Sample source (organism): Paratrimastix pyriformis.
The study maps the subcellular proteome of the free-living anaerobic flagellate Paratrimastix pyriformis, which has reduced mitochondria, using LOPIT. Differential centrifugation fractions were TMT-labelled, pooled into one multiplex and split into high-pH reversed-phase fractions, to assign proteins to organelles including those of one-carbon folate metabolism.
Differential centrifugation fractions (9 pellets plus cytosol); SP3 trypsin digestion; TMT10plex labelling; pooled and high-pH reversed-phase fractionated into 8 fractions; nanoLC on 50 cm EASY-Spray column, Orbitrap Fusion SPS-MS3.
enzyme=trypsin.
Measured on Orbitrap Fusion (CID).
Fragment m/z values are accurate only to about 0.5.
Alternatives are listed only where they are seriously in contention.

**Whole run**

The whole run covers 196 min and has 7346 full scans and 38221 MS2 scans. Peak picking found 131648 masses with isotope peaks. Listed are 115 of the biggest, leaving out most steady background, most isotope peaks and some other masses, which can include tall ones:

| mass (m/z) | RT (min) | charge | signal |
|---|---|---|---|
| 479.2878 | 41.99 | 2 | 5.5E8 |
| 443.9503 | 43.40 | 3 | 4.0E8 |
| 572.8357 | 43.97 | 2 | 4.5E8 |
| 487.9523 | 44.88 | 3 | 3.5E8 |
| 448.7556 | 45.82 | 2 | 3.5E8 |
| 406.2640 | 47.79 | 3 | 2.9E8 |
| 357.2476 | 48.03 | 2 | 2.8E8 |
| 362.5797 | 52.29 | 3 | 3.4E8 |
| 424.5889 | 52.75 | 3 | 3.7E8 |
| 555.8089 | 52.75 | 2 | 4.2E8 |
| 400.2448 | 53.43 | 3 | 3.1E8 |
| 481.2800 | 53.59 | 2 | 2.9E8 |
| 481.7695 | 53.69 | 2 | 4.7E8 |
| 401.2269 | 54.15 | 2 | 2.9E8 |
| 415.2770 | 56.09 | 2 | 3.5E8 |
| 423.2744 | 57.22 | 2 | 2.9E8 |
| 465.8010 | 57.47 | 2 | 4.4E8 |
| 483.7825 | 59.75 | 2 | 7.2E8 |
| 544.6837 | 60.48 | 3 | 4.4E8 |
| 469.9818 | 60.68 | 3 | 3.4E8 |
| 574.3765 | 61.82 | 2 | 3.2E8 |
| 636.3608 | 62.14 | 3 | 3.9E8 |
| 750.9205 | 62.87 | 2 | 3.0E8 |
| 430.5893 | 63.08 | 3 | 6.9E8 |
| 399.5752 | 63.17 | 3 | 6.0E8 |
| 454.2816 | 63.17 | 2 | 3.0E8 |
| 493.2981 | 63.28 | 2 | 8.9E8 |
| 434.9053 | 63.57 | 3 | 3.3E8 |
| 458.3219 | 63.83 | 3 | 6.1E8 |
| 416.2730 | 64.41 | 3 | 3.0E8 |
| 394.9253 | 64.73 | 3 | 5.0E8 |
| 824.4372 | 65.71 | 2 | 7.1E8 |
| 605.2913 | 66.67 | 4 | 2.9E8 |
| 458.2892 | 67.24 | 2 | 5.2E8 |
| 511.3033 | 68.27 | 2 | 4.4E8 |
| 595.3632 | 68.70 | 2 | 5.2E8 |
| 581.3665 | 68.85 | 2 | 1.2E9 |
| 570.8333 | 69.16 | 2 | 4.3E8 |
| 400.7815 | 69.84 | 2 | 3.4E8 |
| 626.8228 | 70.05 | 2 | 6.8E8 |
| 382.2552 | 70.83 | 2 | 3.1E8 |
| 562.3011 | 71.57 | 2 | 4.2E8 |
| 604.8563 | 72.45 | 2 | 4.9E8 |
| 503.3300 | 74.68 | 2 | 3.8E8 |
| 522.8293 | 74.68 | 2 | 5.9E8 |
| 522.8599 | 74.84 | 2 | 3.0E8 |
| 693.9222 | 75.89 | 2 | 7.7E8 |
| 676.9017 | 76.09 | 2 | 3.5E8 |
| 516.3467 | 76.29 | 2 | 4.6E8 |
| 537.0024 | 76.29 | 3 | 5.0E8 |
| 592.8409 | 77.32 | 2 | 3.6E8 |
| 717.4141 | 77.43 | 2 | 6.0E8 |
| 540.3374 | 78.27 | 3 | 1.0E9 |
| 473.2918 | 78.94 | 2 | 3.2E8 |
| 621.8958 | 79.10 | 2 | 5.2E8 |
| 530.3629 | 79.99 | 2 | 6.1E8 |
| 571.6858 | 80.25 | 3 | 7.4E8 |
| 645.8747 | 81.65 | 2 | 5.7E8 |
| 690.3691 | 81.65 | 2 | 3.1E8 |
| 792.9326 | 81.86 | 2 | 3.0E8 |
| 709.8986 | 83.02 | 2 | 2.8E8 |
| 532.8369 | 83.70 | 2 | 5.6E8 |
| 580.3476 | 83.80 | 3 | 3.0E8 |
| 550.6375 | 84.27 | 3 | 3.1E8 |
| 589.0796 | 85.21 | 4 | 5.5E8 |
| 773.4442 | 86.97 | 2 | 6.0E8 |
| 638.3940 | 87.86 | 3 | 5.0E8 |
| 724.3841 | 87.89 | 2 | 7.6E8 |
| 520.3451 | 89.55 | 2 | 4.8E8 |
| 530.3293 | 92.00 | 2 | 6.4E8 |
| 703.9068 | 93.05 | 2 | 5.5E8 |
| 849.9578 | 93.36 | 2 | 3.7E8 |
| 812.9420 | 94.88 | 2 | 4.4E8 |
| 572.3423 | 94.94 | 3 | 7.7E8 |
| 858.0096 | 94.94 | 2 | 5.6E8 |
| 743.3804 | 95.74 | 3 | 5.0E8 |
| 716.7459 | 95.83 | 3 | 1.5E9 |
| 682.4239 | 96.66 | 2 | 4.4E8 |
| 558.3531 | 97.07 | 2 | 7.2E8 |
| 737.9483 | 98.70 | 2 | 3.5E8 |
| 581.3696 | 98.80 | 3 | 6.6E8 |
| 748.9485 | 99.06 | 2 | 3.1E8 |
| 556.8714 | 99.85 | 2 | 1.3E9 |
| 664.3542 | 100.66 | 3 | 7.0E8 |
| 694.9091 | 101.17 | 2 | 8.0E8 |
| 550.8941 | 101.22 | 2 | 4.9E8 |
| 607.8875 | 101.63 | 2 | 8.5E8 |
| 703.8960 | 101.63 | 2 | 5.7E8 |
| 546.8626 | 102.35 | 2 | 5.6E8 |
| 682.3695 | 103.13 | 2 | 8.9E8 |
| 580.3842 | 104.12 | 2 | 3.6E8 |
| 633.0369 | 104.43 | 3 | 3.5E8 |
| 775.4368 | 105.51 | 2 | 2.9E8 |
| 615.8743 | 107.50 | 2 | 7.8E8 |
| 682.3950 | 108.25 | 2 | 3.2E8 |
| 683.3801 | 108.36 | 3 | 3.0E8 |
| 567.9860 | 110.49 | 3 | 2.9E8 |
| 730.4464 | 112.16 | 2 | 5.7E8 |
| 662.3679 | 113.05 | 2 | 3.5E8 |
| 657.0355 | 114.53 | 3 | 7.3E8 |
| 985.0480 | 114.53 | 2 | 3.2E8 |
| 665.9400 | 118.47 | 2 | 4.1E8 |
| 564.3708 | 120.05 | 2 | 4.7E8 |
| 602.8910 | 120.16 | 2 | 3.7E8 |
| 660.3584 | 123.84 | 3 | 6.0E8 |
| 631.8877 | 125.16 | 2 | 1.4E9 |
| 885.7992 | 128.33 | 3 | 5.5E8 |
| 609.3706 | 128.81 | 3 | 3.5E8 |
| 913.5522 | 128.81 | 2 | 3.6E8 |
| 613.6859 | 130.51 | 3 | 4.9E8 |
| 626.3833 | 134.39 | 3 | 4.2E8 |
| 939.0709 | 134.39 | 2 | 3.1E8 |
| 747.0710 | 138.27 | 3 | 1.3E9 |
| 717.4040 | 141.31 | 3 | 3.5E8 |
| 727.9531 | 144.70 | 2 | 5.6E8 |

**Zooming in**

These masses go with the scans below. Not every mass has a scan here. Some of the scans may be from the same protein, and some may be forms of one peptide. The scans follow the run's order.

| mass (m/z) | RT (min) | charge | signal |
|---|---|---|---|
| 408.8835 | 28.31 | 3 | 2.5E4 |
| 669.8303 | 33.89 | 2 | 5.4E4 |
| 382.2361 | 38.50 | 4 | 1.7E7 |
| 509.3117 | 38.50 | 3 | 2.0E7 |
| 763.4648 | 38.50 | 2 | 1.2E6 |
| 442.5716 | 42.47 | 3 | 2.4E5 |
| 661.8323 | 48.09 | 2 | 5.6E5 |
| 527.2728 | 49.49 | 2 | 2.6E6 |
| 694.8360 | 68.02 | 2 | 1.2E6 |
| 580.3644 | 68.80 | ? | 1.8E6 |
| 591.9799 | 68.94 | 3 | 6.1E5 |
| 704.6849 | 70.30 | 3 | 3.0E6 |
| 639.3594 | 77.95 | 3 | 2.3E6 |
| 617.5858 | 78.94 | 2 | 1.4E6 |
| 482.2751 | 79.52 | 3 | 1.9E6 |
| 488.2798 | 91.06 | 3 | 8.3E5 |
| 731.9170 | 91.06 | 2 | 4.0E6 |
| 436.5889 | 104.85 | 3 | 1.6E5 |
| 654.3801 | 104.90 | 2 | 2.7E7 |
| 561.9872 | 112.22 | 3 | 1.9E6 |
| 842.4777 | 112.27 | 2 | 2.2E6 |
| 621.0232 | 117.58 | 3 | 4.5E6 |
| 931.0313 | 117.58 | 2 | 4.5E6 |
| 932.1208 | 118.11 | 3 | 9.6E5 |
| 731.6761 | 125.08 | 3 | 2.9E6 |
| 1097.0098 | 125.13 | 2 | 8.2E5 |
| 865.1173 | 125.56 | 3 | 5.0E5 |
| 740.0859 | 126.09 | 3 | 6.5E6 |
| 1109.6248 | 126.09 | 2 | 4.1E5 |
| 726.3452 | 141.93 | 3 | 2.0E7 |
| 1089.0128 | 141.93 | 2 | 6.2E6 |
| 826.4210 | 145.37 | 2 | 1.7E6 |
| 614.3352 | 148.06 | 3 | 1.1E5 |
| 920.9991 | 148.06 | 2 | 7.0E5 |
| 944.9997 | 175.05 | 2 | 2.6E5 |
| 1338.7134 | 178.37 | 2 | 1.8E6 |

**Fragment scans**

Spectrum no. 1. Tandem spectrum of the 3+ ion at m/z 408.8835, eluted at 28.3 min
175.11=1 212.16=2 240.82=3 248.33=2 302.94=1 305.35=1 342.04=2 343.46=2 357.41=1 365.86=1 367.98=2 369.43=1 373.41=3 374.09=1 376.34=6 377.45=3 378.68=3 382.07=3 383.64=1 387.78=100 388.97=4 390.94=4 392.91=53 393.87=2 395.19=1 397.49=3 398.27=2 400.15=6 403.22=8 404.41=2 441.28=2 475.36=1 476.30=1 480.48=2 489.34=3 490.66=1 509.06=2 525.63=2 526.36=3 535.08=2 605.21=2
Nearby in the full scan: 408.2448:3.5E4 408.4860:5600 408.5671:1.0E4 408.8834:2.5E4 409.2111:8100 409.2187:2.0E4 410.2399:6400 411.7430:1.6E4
First choice: no confident match

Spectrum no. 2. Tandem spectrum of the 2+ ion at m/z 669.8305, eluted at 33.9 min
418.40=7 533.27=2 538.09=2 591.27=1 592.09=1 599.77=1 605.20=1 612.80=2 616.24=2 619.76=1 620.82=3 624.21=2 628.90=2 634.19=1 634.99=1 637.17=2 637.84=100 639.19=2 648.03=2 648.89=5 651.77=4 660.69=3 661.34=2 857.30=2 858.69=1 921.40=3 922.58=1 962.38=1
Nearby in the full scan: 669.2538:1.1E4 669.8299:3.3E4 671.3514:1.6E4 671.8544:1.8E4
First choice: [TMT6plex]-M[Oxidation]ASAAEDTAAR
Chance of being right: 90%
Source protein: Histone deacetylase 6 (PAPYR_8410, A0ABQ8UAP2)
Annotated peaks: 418.40 (y4+) | 660.69 (precursor-H2O++) | 921.40 (b7+) | 922.58 (b7+ M+1)

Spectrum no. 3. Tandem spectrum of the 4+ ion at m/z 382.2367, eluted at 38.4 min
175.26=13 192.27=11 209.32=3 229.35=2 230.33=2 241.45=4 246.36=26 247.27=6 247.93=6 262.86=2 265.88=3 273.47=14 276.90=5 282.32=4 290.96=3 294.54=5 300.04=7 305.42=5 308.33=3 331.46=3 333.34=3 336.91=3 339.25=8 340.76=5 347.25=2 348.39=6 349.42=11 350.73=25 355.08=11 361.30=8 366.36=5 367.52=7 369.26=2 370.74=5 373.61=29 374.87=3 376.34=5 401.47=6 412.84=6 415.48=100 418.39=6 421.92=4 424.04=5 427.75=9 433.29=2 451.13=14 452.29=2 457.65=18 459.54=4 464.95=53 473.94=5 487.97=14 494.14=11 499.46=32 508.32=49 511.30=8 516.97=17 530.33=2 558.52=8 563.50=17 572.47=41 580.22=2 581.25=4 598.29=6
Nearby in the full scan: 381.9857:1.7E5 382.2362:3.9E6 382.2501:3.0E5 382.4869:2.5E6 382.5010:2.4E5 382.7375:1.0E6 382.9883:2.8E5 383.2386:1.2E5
First choice: [TMT6plex]-K[TMT6plex]IEVSQHAR
Chance of being right: 99%
Source protein: Large subunit ribosomal protein L37A (PAPYR_6528, A0ABQ9YMS9)
Annotated peaks: 415.48 (b3++) | 464.95 (b4++) | 508.32 (b5++) | 572.47 (b6++) | 499.46 (b5-H2O++) | 246.36 (y2+) | 563.50 (b6-H2O++) | 175.26 (y1+) | 192.27 (y3++) | 349.42 (y6++) | 511.30 (y4+)

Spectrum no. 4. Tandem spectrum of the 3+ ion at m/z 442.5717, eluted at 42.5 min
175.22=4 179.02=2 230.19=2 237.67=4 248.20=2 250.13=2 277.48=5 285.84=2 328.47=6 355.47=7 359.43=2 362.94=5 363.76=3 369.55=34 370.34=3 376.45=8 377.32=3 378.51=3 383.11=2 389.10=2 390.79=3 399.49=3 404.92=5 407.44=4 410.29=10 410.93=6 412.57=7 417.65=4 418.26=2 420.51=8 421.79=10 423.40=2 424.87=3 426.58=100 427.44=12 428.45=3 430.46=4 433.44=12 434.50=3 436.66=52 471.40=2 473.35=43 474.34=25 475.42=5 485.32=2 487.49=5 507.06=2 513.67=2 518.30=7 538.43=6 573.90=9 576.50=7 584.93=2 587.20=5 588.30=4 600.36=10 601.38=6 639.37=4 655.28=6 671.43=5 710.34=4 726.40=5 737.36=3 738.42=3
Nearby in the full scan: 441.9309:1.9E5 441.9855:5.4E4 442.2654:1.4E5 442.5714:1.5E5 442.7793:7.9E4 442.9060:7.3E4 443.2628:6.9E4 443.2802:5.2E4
First choice: no reliable match

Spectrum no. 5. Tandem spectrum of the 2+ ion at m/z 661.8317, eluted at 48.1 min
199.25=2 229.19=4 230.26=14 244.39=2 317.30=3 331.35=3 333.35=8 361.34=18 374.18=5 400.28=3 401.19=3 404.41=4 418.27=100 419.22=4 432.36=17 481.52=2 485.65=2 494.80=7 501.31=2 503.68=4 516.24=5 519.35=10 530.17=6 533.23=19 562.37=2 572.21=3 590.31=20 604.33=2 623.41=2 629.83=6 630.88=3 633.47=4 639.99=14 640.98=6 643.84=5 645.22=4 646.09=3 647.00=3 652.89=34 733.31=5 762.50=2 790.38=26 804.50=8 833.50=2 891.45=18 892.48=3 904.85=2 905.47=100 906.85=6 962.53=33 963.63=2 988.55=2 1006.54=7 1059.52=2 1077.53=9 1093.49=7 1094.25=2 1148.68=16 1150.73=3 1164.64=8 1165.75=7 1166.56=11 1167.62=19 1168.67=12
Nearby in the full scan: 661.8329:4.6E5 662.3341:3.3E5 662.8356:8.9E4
First choice: [TMT6plex]-MASAAEDTAAR
Chance of being right: 99%
Source protein: Histone deacetylase 6 (PAPYR_8410, A0ABQ8UAP2)
Annotated peaks: 905.47 (b7+) | 418.27 (y4+) | 652.89 (precursor-H2O++) | 962.53 (y10+) | 790.38 (b6+) | 590.31 (b4+) | 533.23 (y5+) | 361.34 (b1+) | 891.45 (y9+) | 432.36 (b2+) | 1148.68 (b10+) | 519.35 (b3+) | 1077.53 (b9+) | 333.35 (a1+) | 804.50 (y8+) | 1006.54 (b8+) | 733.31 (y7+) | 516.24 (y5-NH3+) | 419.22 (y4+ M+1) | 229.19 (y2-NH3+) | 633.47 (a5+) | 404.41 (a2+) | 401.19 (y4-NH3+) | 400.28 (y4-H2O+) | 317.30 (y3+) | 892.48 (y9+ M+1) | 963.63 (y10+ M+1) | 988.55 (b8-H2O+) | 1059.52 (b9-H2O+) | 501.31 (b3-H2O+)

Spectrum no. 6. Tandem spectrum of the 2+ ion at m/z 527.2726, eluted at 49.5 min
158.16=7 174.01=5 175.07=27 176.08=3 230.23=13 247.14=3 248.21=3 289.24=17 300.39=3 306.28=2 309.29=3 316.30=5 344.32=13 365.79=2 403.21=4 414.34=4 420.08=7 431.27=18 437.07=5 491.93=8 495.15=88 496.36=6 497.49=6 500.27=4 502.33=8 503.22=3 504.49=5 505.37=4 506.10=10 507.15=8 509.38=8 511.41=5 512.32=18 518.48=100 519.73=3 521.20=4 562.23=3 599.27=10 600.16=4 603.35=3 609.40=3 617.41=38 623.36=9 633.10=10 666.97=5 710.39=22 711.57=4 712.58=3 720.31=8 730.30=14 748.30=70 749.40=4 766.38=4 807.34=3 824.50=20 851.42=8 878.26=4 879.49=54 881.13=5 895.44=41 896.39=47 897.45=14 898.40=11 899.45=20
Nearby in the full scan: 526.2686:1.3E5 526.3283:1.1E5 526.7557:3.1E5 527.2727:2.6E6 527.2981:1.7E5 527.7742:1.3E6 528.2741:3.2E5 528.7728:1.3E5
First choice: [TMT6plex]-NSVSMMR
Chance of being right: 98%
Source protein: t-SNARE coiled-coil homology domain-containing protein (PAPYR_6142, A0ABQ8UIF0)
Annotated peaks: 518.48 (precursor-H2O++) | 748.30 (b5+) | 879.49 (b6+) | 617.41 (b4+) | 175.07 (y1+) | 710.39 (y6+) | 431.27 (b2+) | 512.32 (b3-H2O+) | 289.24 (y2-NH3+) | 344.32 (b1+) | 623.36 (y5+) | 502.33 (a3+) | 158.16 (y1-NH3+) | 316.30 (a1+) | 414.34 (b2-NH3+) | 711.57 (y6+ M+1) | 403.21 (a2+) | 749.40 (b5+ M+1) | 306.28 (y2+)

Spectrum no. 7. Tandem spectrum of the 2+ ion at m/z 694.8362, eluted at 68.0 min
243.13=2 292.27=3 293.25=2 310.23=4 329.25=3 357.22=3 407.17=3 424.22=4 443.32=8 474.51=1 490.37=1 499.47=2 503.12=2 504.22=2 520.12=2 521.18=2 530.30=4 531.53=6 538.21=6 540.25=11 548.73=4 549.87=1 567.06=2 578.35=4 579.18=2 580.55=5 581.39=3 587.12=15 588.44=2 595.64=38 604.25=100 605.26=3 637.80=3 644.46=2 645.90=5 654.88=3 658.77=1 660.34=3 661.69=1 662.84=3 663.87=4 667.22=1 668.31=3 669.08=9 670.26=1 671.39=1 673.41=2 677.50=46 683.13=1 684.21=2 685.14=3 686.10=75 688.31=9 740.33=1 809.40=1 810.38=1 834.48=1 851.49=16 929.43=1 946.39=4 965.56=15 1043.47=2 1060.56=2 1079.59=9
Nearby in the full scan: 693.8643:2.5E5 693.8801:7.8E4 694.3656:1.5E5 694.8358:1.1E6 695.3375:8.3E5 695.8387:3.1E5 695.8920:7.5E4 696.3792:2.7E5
First choice: [TMT6plex]-VNSGTYNNQY
Chance of being right: 99%
Source protein: Phospholipase B-like (PAPYR_2975, A0ABQ8UNI6)
Annotated peaks: 686.10 (precursor-H2O++) | 851.49 (b6+) | 965.56 (b7+) | 688.31 (b5+) | 1079.59 (b8+) | 443.32 (b2+) | 538.21 (y4+) | 946.39 (y8+) | 424.22 (y3+) | 310.23 (y2+) | 530.30 (b3+) | 329.25 (b1+) | 407.17 (y3-NH3+) | 521.18 (y4-NH3+) | 1060.56 (y9+) | 684.21 (y5-NH3+)

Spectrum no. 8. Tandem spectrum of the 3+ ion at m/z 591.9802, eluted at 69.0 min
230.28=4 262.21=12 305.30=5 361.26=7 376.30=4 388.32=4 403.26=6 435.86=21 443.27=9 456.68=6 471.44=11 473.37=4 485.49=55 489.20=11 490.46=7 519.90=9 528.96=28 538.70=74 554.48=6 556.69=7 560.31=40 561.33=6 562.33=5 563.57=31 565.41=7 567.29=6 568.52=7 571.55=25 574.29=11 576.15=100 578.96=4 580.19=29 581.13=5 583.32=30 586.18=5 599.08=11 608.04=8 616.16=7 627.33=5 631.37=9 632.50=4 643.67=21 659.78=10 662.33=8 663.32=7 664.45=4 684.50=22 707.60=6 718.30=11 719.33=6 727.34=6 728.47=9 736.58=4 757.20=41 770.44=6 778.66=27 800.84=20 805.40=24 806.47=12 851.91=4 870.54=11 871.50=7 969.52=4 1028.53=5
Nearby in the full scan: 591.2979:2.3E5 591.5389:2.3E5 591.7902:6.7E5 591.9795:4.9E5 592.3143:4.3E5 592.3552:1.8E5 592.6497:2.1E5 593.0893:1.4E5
First choice: [TMT6plex]-VNPSQDVSSAAQVSR
Chance of being right: 90%
Source protein: Uncharacterized protein (PAPYR_5337, A0ABQ8UHU9)
Annotated peaks: 485.49 (b7++) | 757.20 (b13++) | 560.31 (y5+) | 563.57 (b9-H2O++) | 528.96 (b8++) | 805.40 (y8+) | 643.67 (b11++) | 435.86 (b6++) | 800.84 (b14++) | 806.47 (y8+ M+1) | 262.21 (y2+) | 870.54 (b6+) | 489.20 (y4+) | 574.29 (y11++) | 599.08 (b10-H2O++) | 718.30 (y7+) | 631.37 (y6+) | 519.90 (b8-H2O++) | 443.27 (b2+) | 608.04 (b10++) | 361.26 (y3+) | 871.50 (b6+ M+1) | 719.33 (y7+ M+1) | 707.60 (b12++) | 403.26 (y8++) | 561.33 (y5+ M+1) | 627.33 (b4+) | 632.50 (y6+ M+1) | 969.52 (b7+)

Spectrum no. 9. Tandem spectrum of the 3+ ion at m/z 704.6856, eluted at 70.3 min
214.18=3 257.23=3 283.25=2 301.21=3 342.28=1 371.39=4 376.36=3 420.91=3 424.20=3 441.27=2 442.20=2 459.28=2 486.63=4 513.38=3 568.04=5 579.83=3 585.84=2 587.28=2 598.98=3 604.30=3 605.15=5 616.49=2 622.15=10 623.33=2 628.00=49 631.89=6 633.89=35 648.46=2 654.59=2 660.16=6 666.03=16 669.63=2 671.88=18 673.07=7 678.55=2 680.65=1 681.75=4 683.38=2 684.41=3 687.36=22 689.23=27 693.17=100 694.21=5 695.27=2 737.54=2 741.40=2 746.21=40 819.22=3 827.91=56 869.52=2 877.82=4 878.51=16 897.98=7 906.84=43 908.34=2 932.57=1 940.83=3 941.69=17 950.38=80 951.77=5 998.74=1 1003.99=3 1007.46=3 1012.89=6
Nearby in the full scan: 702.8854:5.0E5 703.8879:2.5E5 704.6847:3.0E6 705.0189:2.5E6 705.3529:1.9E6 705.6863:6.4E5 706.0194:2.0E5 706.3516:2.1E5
First choice: VNSGTYNNQYMVIDHK[TMT6plex]
Chance of being right: 99%
Source protein: Phospholipase B-like (PAPYR_2975, A0ABQ8UNI6)
Annotated peaks: 950.38 (y14++) | 827.91 (y11++) | 906.84 (y13++) | 746.21 (y10++) | 633.89 (y14+++) | 689.23 (y9++) | 671.88 (y15+++) | 666.03 (y15-H2O+++ or y15-NH3+++) | 622.15 (b6+) | 631.89 (y8++) | 513.38 (y2+) | 214.18 (b2+) | 604.30 (b6-H2O+) | 376.36 (y1+) | 301.21 (b3+) | 441.27 (b5-H2O+) | 623.33 (b6+ M+1)

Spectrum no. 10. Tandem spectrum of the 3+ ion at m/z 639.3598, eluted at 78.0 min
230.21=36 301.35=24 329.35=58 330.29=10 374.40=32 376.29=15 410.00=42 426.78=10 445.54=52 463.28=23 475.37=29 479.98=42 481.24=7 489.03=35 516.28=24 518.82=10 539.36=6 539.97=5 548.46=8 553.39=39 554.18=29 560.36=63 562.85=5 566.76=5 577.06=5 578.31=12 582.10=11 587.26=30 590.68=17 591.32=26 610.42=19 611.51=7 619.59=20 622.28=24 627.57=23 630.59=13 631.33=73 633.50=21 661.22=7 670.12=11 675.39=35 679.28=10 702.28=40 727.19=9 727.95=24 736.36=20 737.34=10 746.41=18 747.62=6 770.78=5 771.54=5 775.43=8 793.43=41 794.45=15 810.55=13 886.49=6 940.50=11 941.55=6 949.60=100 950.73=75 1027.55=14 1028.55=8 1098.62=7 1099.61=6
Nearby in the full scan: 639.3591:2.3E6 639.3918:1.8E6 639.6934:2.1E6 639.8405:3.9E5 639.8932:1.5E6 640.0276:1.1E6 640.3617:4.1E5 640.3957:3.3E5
First choice: [TMT6plex]-VAPLHAASFGGTDSK[TMT6plex]
Chance of being right: 99%
Source protein: Phospholipase B-like (PAPYR_2975, A0ABQ8UNI6)
Annotated peaks: 329.35 (b1+) | 445.54 (b7++) | 479.98 (b8-H2O++) | 410.00 (b6++) | 793.43 (y6+) | 553.39 (b9-H2O++) | 489.03 (b8++) | 374.40 (b5++) | 591.32 (b10++) | 301.35 (a1+) | 463.28 (y2+) | 633.50 (precursor-H2O+++) | 619.59 (b11++) | 736.36 (y5+) | 610.42 (b4+) | 376.29 (y1+) | 1027.55 (y8+) | 578.31 (y3+) | 670.12 (b12++) | 582.10 (b10-H2O++) | 940.50 (y7+) | 679.28 (y4+) | 737.34 (y5+ M+1) | 727.19 (b13++) | 775.43 (y6-H2O+) | 1028.55 (y8+ M+1) | 1098.62 (y9+) | 611.51 (b4+ M+1) | 941.55 (y7+ M+1) | 770.78 (b14++)

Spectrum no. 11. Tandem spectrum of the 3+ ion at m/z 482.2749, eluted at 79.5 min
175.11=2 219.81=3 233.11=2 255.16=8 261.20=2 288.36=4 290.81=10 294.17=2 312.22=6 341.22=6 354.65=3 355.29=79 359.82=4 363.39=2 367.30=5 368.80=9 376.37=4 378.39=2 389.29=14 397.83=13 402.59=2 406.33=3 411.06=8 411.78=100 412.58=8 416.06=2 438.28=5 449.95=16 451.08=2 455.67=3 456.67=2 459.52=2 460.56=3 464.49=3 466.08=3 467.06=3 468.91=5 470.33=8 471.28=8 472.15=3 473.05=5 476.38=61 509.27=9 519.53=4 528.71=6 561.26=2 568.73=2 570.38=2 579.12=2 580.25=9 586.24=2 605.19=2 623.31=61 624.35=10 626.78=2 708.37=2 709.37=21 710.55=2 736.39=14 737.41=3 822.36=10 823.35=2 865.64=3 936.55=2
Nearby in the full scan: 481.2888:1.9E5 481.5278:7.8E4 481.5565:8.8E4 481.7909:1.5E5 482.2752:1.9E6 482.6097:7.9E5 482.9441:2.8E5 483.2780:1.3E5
First choice: [TMT6plex]-HAAAELFSTIR
Chance of being right: 99%
Source protein: Large subunit ribosomal protein L37A (PAPYR_6528, A0ABQ9YMS9)
Annotated peaks: 411.78 (b6++) | 355.29 (b5++) | 623.31 (y5+) | 709.37 (b5+) | 389.29 (y3+) | 736.39 (y6+) | 624.35 (y5+ M+1) | 290.81 (b4++) | 822.36 (b6+) | 509.27 (b3+) | 580.25 (b4+) | 368.80 (y6++) | 255.16 (b3++) | 312.22 (y5++) | 438.28 (b2+) | 367.30 (b1+) | 468.91 (y8++) | 737.41 (y6+ M+1) | 710.55 (b5+ M+1) | 175.11 (y1+) | 936.55 (y8+) | 823.35 (b6+ M+1)

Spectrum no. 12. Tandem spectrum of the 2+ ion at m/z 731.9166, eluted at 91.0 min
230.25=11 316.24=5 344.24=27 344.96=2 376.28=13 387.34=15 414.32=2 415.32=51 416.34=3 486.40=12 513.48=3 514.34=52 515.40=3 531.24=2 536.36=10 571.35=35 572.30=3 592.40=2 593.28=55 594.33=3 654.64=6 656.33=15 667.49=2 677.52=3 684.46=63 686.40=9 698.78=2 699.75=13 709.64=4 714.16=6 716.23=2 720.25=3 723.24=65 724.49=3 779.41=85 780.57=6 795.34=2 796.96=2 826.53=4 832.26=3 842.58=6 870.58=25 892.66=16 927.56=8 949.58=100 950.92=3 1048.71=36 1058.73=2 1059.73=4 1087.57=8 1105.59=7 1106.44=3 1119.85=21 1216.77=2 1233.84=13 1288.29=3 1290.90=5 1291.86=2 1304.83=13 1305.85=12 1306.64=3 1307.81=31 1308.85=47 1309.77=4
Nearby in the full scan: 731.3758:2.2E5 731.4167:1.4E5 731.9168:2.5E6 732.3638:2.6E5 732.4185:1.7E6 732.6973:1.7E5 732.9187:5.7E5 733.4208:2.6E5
First choice: [TMT6plex]-NAVGIWGC[Carbamidomethyl]K[TMT6plex]
Chance of being right: 99%
Source protein: Large subunit ribosomal protein L37A (PAPYR_6528, A0ABQ9YMS9)
Annotated peaks: 949.58 (y6+) | 779.41 (y4+) | 723.24 (precursor-H2O++) | 684.46 (b5+) | 593.28 (y3+) | 514.34 (b3+) | 415.32 (b2+) | 1048.71 (y7+) | 571.35 (b4+) | 344.24 (b1+) | 870.58 (b6+) | 1119.85 (y8+) | 892.66 (y5+) | 387.34 (a2+) | 376.28 (y1+) | 486.40 (a3+) | 536.36 (y2+) | 927.56 (b7+) | 1087.57 (b8+) | 780.57 (y4+ M+1) | 842.58 (a6+) | 316.24 (a1+) | 594.33 (y3+ M+1) | 515.40 (b3+ M+1) | 416.34 (b2+ M+1) | 572.30 (b4+ M+1) | 667.49 (b5-NH3+)

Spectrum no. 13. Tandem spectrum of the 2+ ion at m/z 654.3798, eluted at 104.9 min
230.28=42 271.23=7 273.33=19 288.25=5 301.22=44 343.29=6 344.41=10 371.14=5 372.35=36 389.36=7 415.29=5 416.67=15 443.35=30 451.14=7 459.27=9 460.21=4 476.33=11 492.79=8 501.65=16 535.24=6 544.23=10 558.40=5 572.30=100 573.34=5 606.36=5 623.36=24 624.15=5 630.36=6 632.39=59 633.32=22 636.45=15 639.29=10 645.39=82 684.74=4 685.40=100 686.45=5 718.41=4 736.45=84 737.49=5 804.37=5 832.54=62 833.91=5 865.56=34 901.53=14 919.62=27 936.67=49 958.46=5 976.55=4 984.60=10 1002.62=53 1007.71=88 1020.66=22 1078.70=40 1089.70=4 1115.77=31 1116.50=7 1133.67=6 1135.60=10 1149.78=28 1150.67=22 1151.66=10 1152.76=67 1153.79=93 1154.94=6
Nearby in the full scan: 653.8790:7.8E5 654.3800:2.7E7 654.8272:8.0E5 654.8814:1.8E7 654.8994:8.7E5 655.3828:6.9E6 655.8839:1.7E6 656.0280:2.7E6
Relative to scan 11, this peptide measures about 137.06 Da lighter. Recurring here: that scan's y3+, y5+, y6+ and y8+. Shifted by that mass: that scan's b2+ to 301.22 (b1+ here), b3+ to 372.35 (b2+ here), b4+ to 443.35 (b3+ here), b5+ to 572.30 (b4+ here), b6+ to 685.40 (b5+ here).
First choice: [TMT6plex]-AAAELFSTIR
Chance of being right: 99%
Source protein: Large subunit ribosomal protein L37A (PAPYR_6528, A0ABQ9YMS9)
Annotated peaks: 685.40 (b5+) | 572.30 (b4+) | 1007.71 (y9+) | 736.45 (y6+) | 645.39 (precursor-H2O++) | 832.54 (b6+) | 1002.62 (b8-H2O+) | 936.67 (y8+) | 301.22 (b1+) | 372.35 (b2+) | 865.56 (y7+) | 443.35 (b3+) | 919.62 (b7+) | 623.36 (y5+) | 1020.66 (b8+) | 273.33 (a1+) | 901.53 (b7-H2O+) | 476.33 (y4+) | 344.41 (a2+) | 459.27 (y4-NH3+) | 389.36 (y3+) | 271.23 (y2-NH3+) | 1133.67 (b9+) | 686.45 (b5+ M+1) | 606.36 (y5-NH3+) | 737.49 (y6+ M+1) | 573.34 (b4+ M+1) | 415.29 (a3+) | 288.25 (y2+) | 718.41 (y6-H2O+)

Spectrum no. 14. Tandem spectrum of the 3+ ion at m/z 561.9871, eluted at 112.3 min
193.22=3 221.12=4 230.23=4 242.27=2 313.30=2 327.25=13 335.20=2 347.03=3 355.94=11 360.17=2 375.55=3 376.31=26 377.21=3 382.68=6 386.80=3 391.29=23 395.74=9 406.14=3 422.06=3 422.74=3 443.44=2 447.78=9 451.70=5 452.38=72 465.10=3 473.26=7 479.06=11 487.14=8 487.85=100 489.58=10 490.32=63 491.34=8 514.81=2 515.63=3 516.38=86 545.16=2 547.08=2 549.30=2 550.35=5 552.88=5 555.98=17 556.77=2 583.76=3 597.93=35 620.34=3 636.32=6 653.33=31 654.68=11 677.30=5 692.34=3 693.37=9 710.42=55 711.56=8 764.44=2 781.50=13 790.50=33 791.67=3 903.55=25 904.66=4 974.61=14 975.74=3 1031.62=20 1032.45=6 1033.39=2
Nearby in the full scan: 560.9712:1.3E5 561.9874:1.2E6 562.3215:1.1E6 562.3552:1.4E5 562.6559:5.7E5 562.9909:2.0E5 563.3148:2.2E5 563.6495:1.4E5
First choice: [TMT6plex]-QFDGLLAGYNK[TMT6plex]
Chance of being right: 99%
Source protein: Phospholipase B-like (PAPYR_2975, A0ABQ8UNI6)
Annotated peaks: 487.85 (b7++) | 516.38 (b8++) | 452.38 (b6++) | 490.32 (y2+) | 710.42 (y4+) | 597.93 (b9++) | 790.50 (b5+) | 653.33 (y3+) | 376.31 (y1+) | 903.55 (b6+) | 391.29 (y5++) | 1031.62 (b8+) | 555.98 (precursor-H2O+++) | 974.61 (b7+) | 781.50 (y5+) | 327.25 (y3++) | 479.06 (b7-H2O++) | 355.94 (y4++) | 693.37 (y4-NH3+) | 447.78 (y6++) | 395.74 (b5++) | 711.56 (y4+ M+1) | 491.34 (y2+ M+1) | 1032.45 (b8+ M+1) | 677.30 (b4+) | 904.66 (b6+ M+1) | 386.80 (b5-H2O++) | 377.21 (y1+ M+1) | 975.74 (b7+ M+1) | 791.67 (b5+ M+1) | 620.34 (b3+) | 764.44 (y5-NH3+)

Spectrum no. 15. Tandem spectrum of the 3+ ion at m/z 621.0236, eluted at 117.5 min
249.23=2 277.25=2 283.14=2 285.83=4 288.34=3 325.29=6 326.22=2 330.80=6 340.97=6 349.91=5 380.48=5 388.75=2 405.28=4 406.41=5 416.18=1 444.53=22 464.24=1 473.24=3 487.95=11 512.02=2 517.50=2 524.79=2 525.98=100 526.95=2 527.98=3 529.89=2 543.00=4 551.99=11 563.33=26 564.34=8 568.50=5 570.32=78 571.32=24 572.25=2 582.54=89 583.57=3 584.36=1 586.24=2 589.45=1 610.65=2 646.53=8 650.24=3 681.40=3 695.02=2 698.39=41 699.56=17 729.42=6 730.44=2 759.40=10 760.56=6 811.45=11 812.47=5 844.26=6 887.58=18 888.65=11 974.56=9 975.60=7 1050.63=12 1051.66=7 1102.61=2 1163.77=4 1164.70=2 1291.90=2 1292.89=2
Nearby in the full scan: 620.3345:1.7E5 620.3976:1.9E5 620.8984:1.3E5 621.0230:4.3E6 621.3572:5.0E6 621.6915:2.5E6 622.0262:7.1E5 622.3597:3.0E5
First choice: [TMT6plex]-SFVPVQYIQPGQIR
Chance of being right: 99%
Source protein: Uncharacterized protein (PAPYR_5337, A0ABQ8UHU9)
Annotated peaks: 525.98 (b7++) | 582.54 (b8++) | 570.32 (y5+) | 698.39 (y6+) | 563.33 (b3+) | 571.32 (y5+ M+1) | 444.53 (b6++) | 887.58 (b6+) | 1050.63 (b7+) | 811.45 (y7+) | 551.99 (y9++) | 888.65 (b6+ M+1) | 487.95 (y8++) | 759.40 (b5+) | 974.56 (y8+) | 564.34 (b3+ M+1) | 646.53 (b9++) | 1051.66 (b7+ M+1) | 975.60 (y8+ M+1) | 760.56 (b5+ M+1) | 812.47 (y7+ M+1) | 406.41 (y7++) | 285.83 (y5++) | 1163.77 (b8+) | 288.34 (y2+) | 473.24 (y4+) | 681.40 (y6-NH3+) | 1164.70 (b8+ M+1) | 1102.61 (y9+) | 464.24 (b2+)

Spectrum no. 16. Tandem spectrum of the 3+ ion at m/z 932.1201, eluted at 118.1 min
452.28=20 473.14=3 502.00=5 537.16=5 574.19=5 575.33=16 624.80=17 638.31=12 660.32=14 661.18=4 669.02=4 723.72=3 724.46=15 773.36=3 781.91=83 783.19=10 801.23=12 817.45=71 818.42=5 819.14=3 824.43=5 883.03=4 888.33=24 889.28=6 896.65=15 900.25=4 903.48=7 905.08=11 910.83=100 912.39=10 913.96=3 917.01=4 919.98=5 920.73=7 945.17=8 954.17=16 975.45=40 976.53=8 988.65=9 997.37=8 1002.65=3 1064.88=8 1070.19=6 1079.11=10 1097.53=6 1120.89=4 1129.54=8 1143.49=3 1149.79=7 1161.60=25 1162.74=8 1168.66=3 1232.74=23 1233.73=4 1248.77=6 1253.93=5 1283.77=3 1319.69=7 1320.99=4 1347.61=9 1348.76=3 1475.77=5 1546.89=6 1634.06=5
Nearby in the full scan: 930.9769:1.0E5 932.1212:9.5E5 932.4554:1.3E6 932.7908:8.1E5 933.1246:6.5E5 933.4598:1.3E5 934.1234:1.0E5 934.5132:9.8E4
First choice: [TMT6plex]-RPGFTDVFVAQDAWSSYTTM[Oxidation]NR
Chance of being right: 99%
Source protein: Phospholipase B-like (PAPYR_2975, A0ABQ8UNI6)
Annotated peaks: 910.83 (b14++) | 781.91 (b12++) | 817.45 (b13++) | 975.45 (y8+) | 1161.60 (y9+) | 888.33 (y7+) | 1232.74 (y10+) | 452.28 (b6++) | 624.80 (b9++) | 575.33 (b8++) | 954.17 (b15++) | 724.46 (b11++) | 660.32 (b10++) | 638.31 (y5+) | 801.23 (y6+) | 1079.11 (b17++) | 1347.61 (y11+) | 988.65 (b16-H2O++) | 997.37 (b16++) | 1162.74 (y9+ M+1) | 1129.54 (b18++) | 945.17 (b15-H2O++) | 976.53 (y8+ M+1) | 903.48 (b6+) | 1149.79 (b8+) | 1319.69 (b10+) | 1248.77 (b9+) | 1546.89 (y13+) | 1070.19 (b17-H2O++) | 889.28 (y7+ M+1) | 502.00 (b7++) | 537.16 (y4+) | 1634.06 (b13+) | 1475.77 (y12+) | 1253.93 (b20++) | 1233.73 (y10+ M+1) | 1348.76 (y11+ M+1) | 1002.65 (b7+) | 1143.49 (y9-H2O+)

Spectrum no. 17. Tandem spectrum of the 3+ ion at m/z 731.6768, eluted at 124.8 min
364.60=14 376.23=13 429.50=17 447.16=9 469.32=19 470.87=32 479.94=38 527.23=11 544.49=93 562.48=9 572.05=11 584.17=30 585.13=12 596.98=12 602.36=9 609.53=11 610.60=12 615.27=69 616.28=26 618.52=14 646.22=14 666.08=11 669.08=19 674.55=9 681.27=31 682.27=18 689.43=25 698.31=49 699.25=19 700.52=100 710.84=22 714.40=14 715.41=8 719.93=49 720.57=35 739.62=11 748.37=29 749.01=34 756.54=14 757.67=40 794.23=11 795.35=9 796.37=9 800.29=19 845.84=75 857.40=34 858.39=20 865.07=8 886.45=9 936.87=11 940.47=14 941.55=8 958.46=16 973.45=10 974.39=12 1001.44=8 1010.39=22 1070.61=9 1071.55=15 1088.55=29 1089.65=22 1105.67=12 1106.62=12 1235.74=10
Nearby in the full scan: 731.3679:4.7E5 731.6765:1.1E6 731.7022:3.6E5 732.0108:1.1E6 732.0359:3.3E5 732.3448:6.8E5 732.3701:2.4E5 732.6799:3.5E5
First choice: [TMT6plex]-DQAAIETFDQFNDFM[Oxidation]R
Chance of being right: 99%
Source protein: Phospholipase B-like (PAPYR_2975, A0ABQ8UNI6)
Annotated peaks: 615.27 (b4+) | 698.31 (y5+) | 479.94 (b7++) | 857.40 (b6+) | 584.17 (y4+) | 748.37 (b11++) | 1088.55 (y8+) | 616.28 (b4+ M+1) | 1089.65 (y8+ M+1) | 1010.39 (b15++) | 858.39 (b6+ M+1) | 669.08 (y10++) | 469.32 (y3+) | 699.25 (y5+ M+1) | 958.46 (b7+) | 940.47 (b7-H2O+) | 618.52 (y9++) | 585.13 (y4+ M+1) | 1105.67 (b8+) | 666.08 (b10-H2O++) | 739.62 (b11-H2O++) | 936.87 (b14++) | 973.45 (y7+) | 1235.74 (y9+) | 941.55 (b7-H2O+ M+1)

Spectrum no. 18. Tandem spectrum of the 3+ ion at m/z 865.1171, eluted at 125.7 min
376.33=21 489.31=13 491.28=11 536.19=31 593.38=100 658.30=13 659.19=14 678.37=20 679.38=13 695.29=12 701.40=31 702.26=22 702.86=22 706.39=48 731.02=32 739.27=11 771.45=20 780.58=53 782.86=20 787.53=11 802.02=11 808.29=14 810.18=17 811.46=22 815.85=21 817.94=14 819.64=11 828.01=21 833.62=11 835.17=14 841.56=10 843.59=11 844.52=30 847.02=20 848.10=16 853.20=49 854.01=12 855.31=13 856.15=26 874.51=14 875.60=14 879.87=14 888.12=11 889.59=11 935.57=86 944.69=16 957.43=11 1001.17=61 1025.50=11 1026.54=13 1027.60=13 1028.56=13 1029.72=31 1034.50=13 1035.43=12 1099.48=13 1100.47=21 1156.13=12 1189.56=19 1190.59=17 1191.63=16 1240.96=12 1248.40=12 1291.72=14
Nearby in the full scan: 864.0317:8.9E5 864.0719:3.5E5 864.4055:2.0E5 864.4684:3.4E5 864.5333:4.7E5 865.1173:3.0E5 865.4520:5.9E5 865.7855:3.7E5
First choice: [TMT6plex]-IVMEGGDADTNGAVAGSLLGC[Carbamidomethyl]K[TMT6plex]
Chance of being right: 90%
Source protein: Histone deacetylase 6 (PAPYR_8410, A0ABQ8UAP2)
Annotated peaks: 593.38 (y3+) | 935.57 (b18-H2O++) | 1001.17 (b19++) | 780.58 (b14++) | 706.39 (y4+) | 731.02 (b13++) | 536.19 (y2+) | 1029.72 (b20++) | 844.52 (b16++) | 376.33 (y1+) | 815.85 (b15++) | 944.69 (b18++) | 1034.50 (y8+) | 1099.48 (b9-H2O+) | 695.29 (b12++) | 889.59 (y16++ or y6-NH3+) | 888.12 (b17++) | 739.27 (y13++) | 819.64 (y5+)

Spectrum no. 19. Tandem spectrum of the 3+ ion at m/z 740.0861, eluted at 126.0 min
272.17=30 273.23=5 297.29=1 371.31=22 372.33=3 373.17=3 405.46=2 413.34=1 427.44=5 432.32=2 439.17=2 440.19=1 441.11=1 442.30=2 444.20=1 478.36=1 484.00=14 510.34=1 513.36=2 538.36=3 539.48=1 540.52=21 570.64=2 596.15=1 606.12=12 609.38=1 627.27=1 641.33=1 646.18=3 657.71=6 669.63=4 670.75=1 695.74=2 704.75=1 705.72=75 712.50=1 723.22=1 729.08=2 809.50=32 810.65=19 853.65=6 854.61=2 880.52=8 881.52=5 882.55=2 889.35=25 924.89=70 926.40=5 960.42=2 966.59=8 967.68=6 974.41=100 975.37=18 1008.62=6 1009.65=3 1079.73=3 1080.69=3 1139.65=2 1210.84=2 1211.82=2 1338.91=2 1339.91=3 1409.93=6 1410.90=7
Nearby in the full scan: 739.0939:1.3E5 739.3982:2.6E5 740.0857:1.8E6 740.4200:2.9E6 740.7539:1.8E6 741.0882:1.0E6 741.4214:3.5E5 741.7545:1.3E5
First choice: [TMT6plex]-AMPQPVILMQAPAQAAVPR
Chance of being right: 99%
Source protein: Uncharacterized protein (PAPYR_5337, A0ABQ8UHU9)
Annotated peaks: 974.41 (b17++) | 705.72 (b11++) | 924.89 (b16++) | 809.50 (y8+) | 272.17 (y2+) | 889.35 (b15++) | 371.31 (y3+) | 540.52 (b8++) | 810.65 (y8+ M+1) | 484.00 (b7++) | 606.12 (b9++) | 880.52 (y9+) | 966.59 (b7+) | 1409.93 (b11+) | 967.68 (b7+ M+1) | 1008.62 (y10+) | 881.52 (y9+ M+1) | 1009.65 (y10+ M+1) | 372.33 (y3+ M+1) | 1079.73 (b8+) | 513.36 (y5+) | 442.30 (y4+) | 1338.91 (b10+) | 1139.65 (y11+)

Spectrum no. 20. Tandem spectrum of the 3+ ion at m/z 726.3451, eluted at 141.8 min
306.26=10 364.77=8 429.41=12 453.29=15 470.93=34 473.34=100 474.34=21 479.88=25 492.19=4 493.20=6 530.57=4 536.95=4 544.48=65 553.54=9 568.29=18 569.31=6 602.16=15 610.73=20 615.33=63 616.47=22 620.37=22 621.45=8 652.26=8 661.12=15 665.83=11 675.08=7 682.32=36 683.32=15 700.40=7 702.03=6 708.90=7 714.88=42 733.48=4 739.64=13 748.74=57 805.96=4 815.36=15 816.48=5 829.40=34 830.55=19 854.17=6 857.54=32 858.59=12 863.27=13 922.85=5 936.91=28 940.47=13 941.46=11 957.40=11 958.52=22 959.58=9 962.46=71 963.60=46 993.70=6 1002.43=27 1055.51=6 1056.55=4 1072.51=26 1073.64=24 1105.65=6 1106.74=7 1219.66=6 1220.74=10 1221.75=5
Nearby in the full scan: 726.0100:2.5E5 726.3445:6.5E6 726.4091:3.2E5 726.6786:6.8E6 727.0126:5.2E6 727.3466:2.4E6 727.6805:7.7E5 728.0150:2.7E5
Compared with scan 17, this peptide measures about 16.00 Da lighter. Shared peaks include scan 17's b4+, b6+, b7+, b8+, b11++ and b14++. Shifted by that mass, divided by the ion's charge: that scan's b15++ to 1002.43, y3+ to 453.29, y4+ to 568.29, y5+ to 682.32, y7+ to 957.40.
First choice: [TMT6plex]-DQAAIETFDQFNDFMR
Chance of being right: 99%
Source protein: Phospholipase B-like (PAPYR_2975, A0ABQ8UNI6)
Annotated peaks: 473.34 (b2+) | 544.48 (b8-H2O++ or b3+) | 615.33 (b4+) | 748.74 (b11++) | 682.32 (y5+) | 829.40 (y6+) | 857.54 (b6+) | 936.91 (b14++) | 1002.43 (b15++) | 1072.51 (y8+) | 616.47 (b4+ M+1) | 958.52 (b7+) | 474.34 (b2+ M+1) | 610.73 (b9++ or y9++) | 830.55 (y6+ M+1) | 568.29 (y4+) | 683.32 (y5+ M+1) | 453.29 (y3+) | 661.12 (y10++) | 940.47 (y7-NH3+ or b7-H2O+) | 739.64 (b11-H2O++) | 863.27 (b13++) | 429.41 (b6++) | 858.59 (b6+ M+1) | 957.40 (y7+) | 665.83 (b10-H2O++) | 306.26 (y2+) | 1220.74 (b9+) | 553.54 (b8++) | 959.58 (b7+ M+1) | 364.77 (b5++) | 675.08 (b10++) | 1055.51 (y8-NH3+) | 854.17 (b13-H2O++) | 1219.66 (y9+) | 569.31 (y4+ M+1) | 1105.65 (b8+) | 1221.75 (b9+ M+1) | 1056.55 (y8-NH3+ M+1) | 536.95 (y8++)

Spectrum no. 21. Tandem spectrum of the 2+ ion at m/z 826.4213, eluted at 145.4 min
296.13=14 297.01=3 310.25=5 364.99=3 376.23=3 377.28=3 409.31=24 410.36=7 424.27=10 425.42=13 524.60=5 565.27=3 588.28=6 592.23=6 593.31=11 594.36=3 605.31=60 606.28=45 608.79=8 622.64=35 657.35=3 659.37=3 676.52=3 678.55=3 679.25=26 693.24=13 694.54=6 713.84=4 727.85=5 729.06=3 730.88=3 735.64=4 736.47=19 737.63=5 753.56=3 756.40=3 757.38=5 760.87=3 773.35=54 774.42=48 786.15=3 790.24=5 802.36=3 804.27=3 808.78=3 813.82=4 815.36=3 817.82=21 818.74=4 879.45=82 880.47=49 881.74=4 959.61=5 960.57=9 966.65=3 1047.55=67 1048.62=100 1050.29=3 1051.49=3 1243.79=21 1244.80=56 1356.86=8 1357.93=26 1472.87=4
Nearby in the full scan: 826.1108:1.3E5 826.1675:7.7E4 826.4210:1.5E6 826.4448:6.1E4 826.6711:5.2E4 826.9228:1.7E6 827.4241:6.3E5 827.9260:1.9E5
First choice: [TMT6plex]-YGDQWPAPVLNY
Chance of being right: 99%
Source protein: Phospholipase B-like (PAPYR_2975, A0ABQ8UNI6)
Annotated peaks: 879.45 (b5+) | 1047.55 (b7+) | 605.31 (y5+) | 773.35 (y7+) | 880.47 (b5+ M+1) | 409.31 (y3+) | 1243.79 (b9+) | 296.13 (y2+) | 693.24 (b4+) | 1356.86 (b10+) | 410.36 (y3+ M+1) | 588.28 (y5-NH3+) | 565.27 (b3+) | 756.40 (y7-NH3+) | 659.37 (y6-NH3+)

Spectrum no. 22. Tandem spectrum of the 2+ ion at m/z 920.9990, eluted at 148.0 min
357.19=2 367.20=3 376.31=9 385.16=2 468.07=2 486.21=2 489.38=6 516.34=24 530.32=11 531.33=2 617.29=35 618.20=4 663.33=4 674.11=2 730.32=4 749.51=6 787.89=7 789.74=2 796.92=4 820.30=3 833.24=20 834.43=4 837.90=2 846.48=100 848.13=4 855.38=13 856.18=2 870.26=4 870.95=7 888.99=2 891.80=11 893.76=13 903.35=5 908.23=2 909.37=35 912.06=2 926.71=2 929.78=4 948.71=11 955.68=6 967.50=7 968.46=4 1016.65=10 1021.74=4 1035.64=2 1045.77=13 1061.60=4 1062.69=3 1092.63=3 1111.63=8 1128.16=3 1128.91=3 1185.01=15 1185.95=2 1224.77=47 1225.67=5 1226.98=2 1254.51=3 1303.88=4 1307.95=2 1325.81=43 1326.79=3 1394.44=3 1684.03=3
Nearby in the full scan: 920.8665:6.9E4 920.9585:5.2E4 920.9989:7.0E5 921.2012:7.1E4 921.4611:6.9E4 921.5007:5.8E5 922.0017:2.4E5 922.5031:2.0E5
First choice: [TMT6plex]-NELYAQYITPSTVL
Chance of being right: 90%
Source protein: Phospholipase B-like (PAPYR_2975, A0ABQ8UNI6)
Annotated peaks: 1224.77 (b8+) | 1325.81 (b9+) | 617.29 (y6+) | 516.34 (y5+) | 893.76 (y8+) | 948.71 (b6+) | 1111.63 (b7+) | 749.51 (b4+) | 1225.67 (b8+ M+1) | 1021.74 (y9+) | 618.20 (y6+ M+1) | 1092.63 (y10+) | 1326.79 (b9+ M+1) | 912.06 (precursor-H2O++)

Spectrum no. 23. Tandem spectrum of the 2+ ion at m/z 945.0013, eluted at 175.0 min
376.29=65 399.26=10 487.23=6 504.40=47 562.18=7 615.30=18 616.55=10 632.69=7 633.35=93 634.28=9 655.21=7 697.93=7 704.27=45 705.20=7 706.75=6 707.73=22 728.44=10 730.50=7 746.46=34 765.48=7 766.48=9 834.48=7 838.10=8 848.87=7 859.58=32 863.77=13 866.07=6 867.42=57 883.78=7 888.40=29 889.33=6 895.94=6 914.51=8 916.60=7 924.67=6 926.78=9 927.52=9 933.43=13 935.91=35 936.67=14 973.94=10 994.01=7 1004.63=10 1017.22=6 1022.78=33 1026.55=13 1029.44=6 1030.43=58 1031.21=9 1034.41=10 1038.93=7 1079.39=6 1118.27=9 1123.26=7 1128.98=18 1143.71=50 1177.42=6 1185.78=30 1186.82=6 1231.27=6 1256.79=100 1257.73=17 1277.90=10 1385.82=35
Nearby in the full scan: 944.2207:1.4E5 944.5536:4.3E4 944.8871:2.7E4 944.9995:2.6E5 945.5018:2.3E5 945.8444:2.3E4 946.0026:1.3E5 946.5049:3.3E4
First choice: [Acetyl]-AGLDYAAYYLLEQK[TMT6plex]
Chance of being right: 99%
Source protein: SNF2 N-terminal domain-containing protein (PAPYR_5835, A0ABQ8UGS4)
Annotated peaks: 1256.79 (y8+) | 633.35 (b6+ or y3+) | 376.29 (y1+) | 1030.43 (b9+) | 867.42 (b8+) | 1143.71 (b10+) | 504.40 (y2+) | 704.27 (b7+) | 1385.82 (b12+) | 935.91 (precursor-H2O++) | 746.46 (y4+) | 1022.78 (y6+) | 859.58 (y5+) | 1185.78 (y7+) | 888.40 (y13++) | 615.30 (b6-H2O+) | 1257.73 (y8+ M+1) | 399.26 (b4+) | 728.44 (y4-H2O+) | 1004.63 (y6-H2O+) | 616.55 (y3-NH3+) | 705.20 (b7+ M+1) | 562.18 (b5+) | 487.23 (y2-NH3+) | 1186.82 (y7+ M+1)

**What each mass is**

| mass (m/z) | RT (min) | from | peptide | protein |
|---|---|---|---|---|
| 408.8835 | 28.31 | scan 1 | unassigned | - |
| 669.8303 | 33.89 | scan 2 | [TMT6plex]-M[Oxidation]ASAAEDTAAR | Histone deacetylase 6 (A0ABQ8UAP2) |
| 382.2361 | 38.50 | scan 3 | [TMT6plex]-K[TMT6plex]IEVSQHAR | Large subunit ribosomal protein L37A (A0ABQ9YMS9) |
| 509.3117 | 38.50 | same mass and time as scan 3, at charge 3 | [TMT6plex]-K[TMT6plex]IEVSQHAR | Large subunit ribosomal protein L37A (A0ABQ9YMS9) |
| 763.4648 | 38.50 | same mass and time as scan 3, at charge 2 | [TMT6plex]-K[TMT6plex]IEVSQHAR | Large subunit ribosomal protein L37A (A0ABQ9YMS9) |
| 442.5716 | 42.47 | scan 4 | unassigned | - |
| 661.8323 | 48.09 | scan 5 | [TMT6plex]-MASAAEDTAAR | Histone deacetylase 6 (A0ABQ8UAP2) |
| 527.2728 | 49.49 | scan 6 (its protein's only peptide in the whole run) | [TMT6plex]-NSVSMMR | t-SNARE coiled-coil homology domain-containing protein (A0ABQ8UIF0) (rests on one peptide) |
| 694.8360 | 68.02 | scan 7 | [TMT6plex]-VNSGTYNNQY | Phospholipase B-like (A0ABQ8UNI6) |
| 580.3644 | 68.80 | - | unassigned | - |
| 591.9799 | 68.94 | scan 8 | [TMT6plex]-VNPSQDVSSAAQVSR | Uncharacterized protein (A0ABQ8UHU9) |
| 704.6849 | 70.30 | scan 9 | VNSGTYNNQYMVIDHK[TMT6plex] | Phospholipase B-like (A0ABQ8UNI6) |
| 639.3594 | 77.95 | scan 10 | [TMT6plex]-VAPLHAASFGGTDSK[TMT6plex] | Phospholipase B-like (A0ABQ8UNI6) |
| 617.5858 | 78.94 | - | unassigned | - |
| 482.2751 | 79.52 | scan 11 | [TMT6plex]-HAAAELFSTIR | Large subunit ribosomal protein L37A (A0ABQ9YMS9) |
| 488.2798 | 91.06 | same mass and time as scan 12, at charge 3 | [TMT6plex]-NAVGIWGC[Carbamidomethyl]K[TMT6plex] | Large subunit ribosomal protein L37A (A0ABQ9YMS9) |
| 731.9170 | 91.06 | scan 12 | [TMT6plex]-NAVGIWGC[Carbamidomethyl]K[TMT6plex] | Large subunit ribosomal protein L37A (A0ABQ9YMS9) |
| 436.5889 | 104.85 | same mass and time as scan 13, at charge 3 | [TMT6plex]-AAAELFSTIR | Large subunit ribosomal protein L37A (A0ABQ9YMS9) |
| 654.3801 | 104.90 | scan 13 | [TMT6plex]-AAAELFSTIR | Large subunit ribosomal protein L37A (A0ABQ9YMS9) |
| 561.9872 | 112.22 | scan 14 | [TMT6plex]-QFDGLLAGYNK[TMT6plex] | Phospholipase B-like (A0ABQ8UNI6) |
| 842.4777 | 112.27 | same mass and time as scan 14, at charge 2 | [TMT6plex]-QFDGLLAGYNK[TMT6plex] | Phospholipase B-like (A0ABQ8UNI6) |
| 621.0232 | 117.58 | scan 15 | [TMT6plex]-SFVPVQYIQPGQIR | Uncharacterized protein (A0ABQ8UHU9) |
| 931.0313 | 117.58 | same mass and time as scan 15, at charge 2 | [TMT6plex]-SFVPVQYIQPGQIR | Uncharacterized protein (A0ABQ8UHU9) |
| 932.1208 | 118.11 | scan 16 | [TMT6plex]-RPGFTDVFVAQDAWSSYTTM[Oxidation]NR | Phospholipase B-like (A0ABQ8UNI6) |
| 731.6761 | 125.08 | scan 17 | [TMT6plex]-DQAAIETFDQFNDFM[Oxidation]R | Phospholipase B-like (A0ABQ8UNI6) |
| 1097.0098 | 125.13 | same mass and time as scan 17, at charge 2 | [TMT6plex]-DQAAIETFDQFNDFM[Oxidation]R | Phospholipase B-like (A0ABQ8UNI6) |
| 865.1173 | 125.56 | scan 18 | [TMT6plex]-IVMEGGDADTNGAVAGSLLGC[Carbamidomethyl]K[TMT6plex] | Histone deacetylase 6 (A0ABQ8UAP2) |
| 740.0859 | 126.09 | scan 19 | [TMT6plex]-AMPQPVILMQAPAQAAVPR | Uncharacterized protein (A0ABQ8UHU9) |
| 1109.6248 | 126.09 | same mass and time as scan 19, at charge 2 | [TMT6plex]-AMPQPVILMQAPAQAAVPR | Uncharacterized protein (A0ABQ8UHU9) |
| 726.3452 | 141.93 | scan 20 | [TMT6plex]-DQAAIETFDQFNDFMR | Phospholipase B-like (A0ABQ8UNI6) |
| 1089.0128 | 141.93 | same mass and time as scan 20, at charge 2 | [TMT6plex]-DQAAIETFDQFNDFMR | Phospholipase B-like (A0ABQ8UNI6) |
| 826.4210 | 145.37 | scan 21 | [TMT6plex]-YGDQWPAPVLNY | Phospholipase B-like (A0ABQ8UNI6) |
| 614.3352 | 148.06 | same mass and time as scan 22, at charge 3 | [TMT6plex]-NELYAQYITPSTVL | Phospholipase B-like (A0ABQ8UNI6) |
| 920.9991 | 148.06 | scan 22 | [TMT6plex]-NELYAQYITPSTVL | Phospholipase B-like (A0ABQ8UNI6) |
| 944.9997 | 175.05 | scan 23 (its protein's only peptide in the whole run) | [Acetyl]-AGLDYAAYYLLEQK[TMT6plex] | SNF2 N-terminal domain-containing protein (A0ABQ8UGS4) (rests on one peptide) |
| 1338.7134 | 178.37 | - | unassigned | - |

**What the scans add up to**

- Scans 2, 5 and 18: 2 peptides of Histone deacetylase 6 (PAPYR_8410, A0ABQ8UAP2). These scans cover residues 536-546 and 597-618 of its 722 residues.
- Scans 3, 11, 12 and 13: 4 peptides of Large subunit ribosomal protein L37A (PAPYR_6528, A0ABQ9YMS9). These scans cover residues 33-41, 55-63 and 79-89 of its 96 residues.
- Scans 7, 9, 10, 14, 16, 17, 20, 21 and 22: 8 peptides of Phospholipase B-like (PAPYR_2975, A0ABQ8UNI6). These scans cover residues 107-118, 149-159, 224-245, 298-311, 336-351, 431-446 and 472-486 of its 619 residues.
- Scans 8, 15 and 19: 3 peptides of Uncharacterized protein (PAPYR_5337, A0ABQ8UHU9). These scans cover residues 10-24, 69-82 and 125-143 of its 212 residues.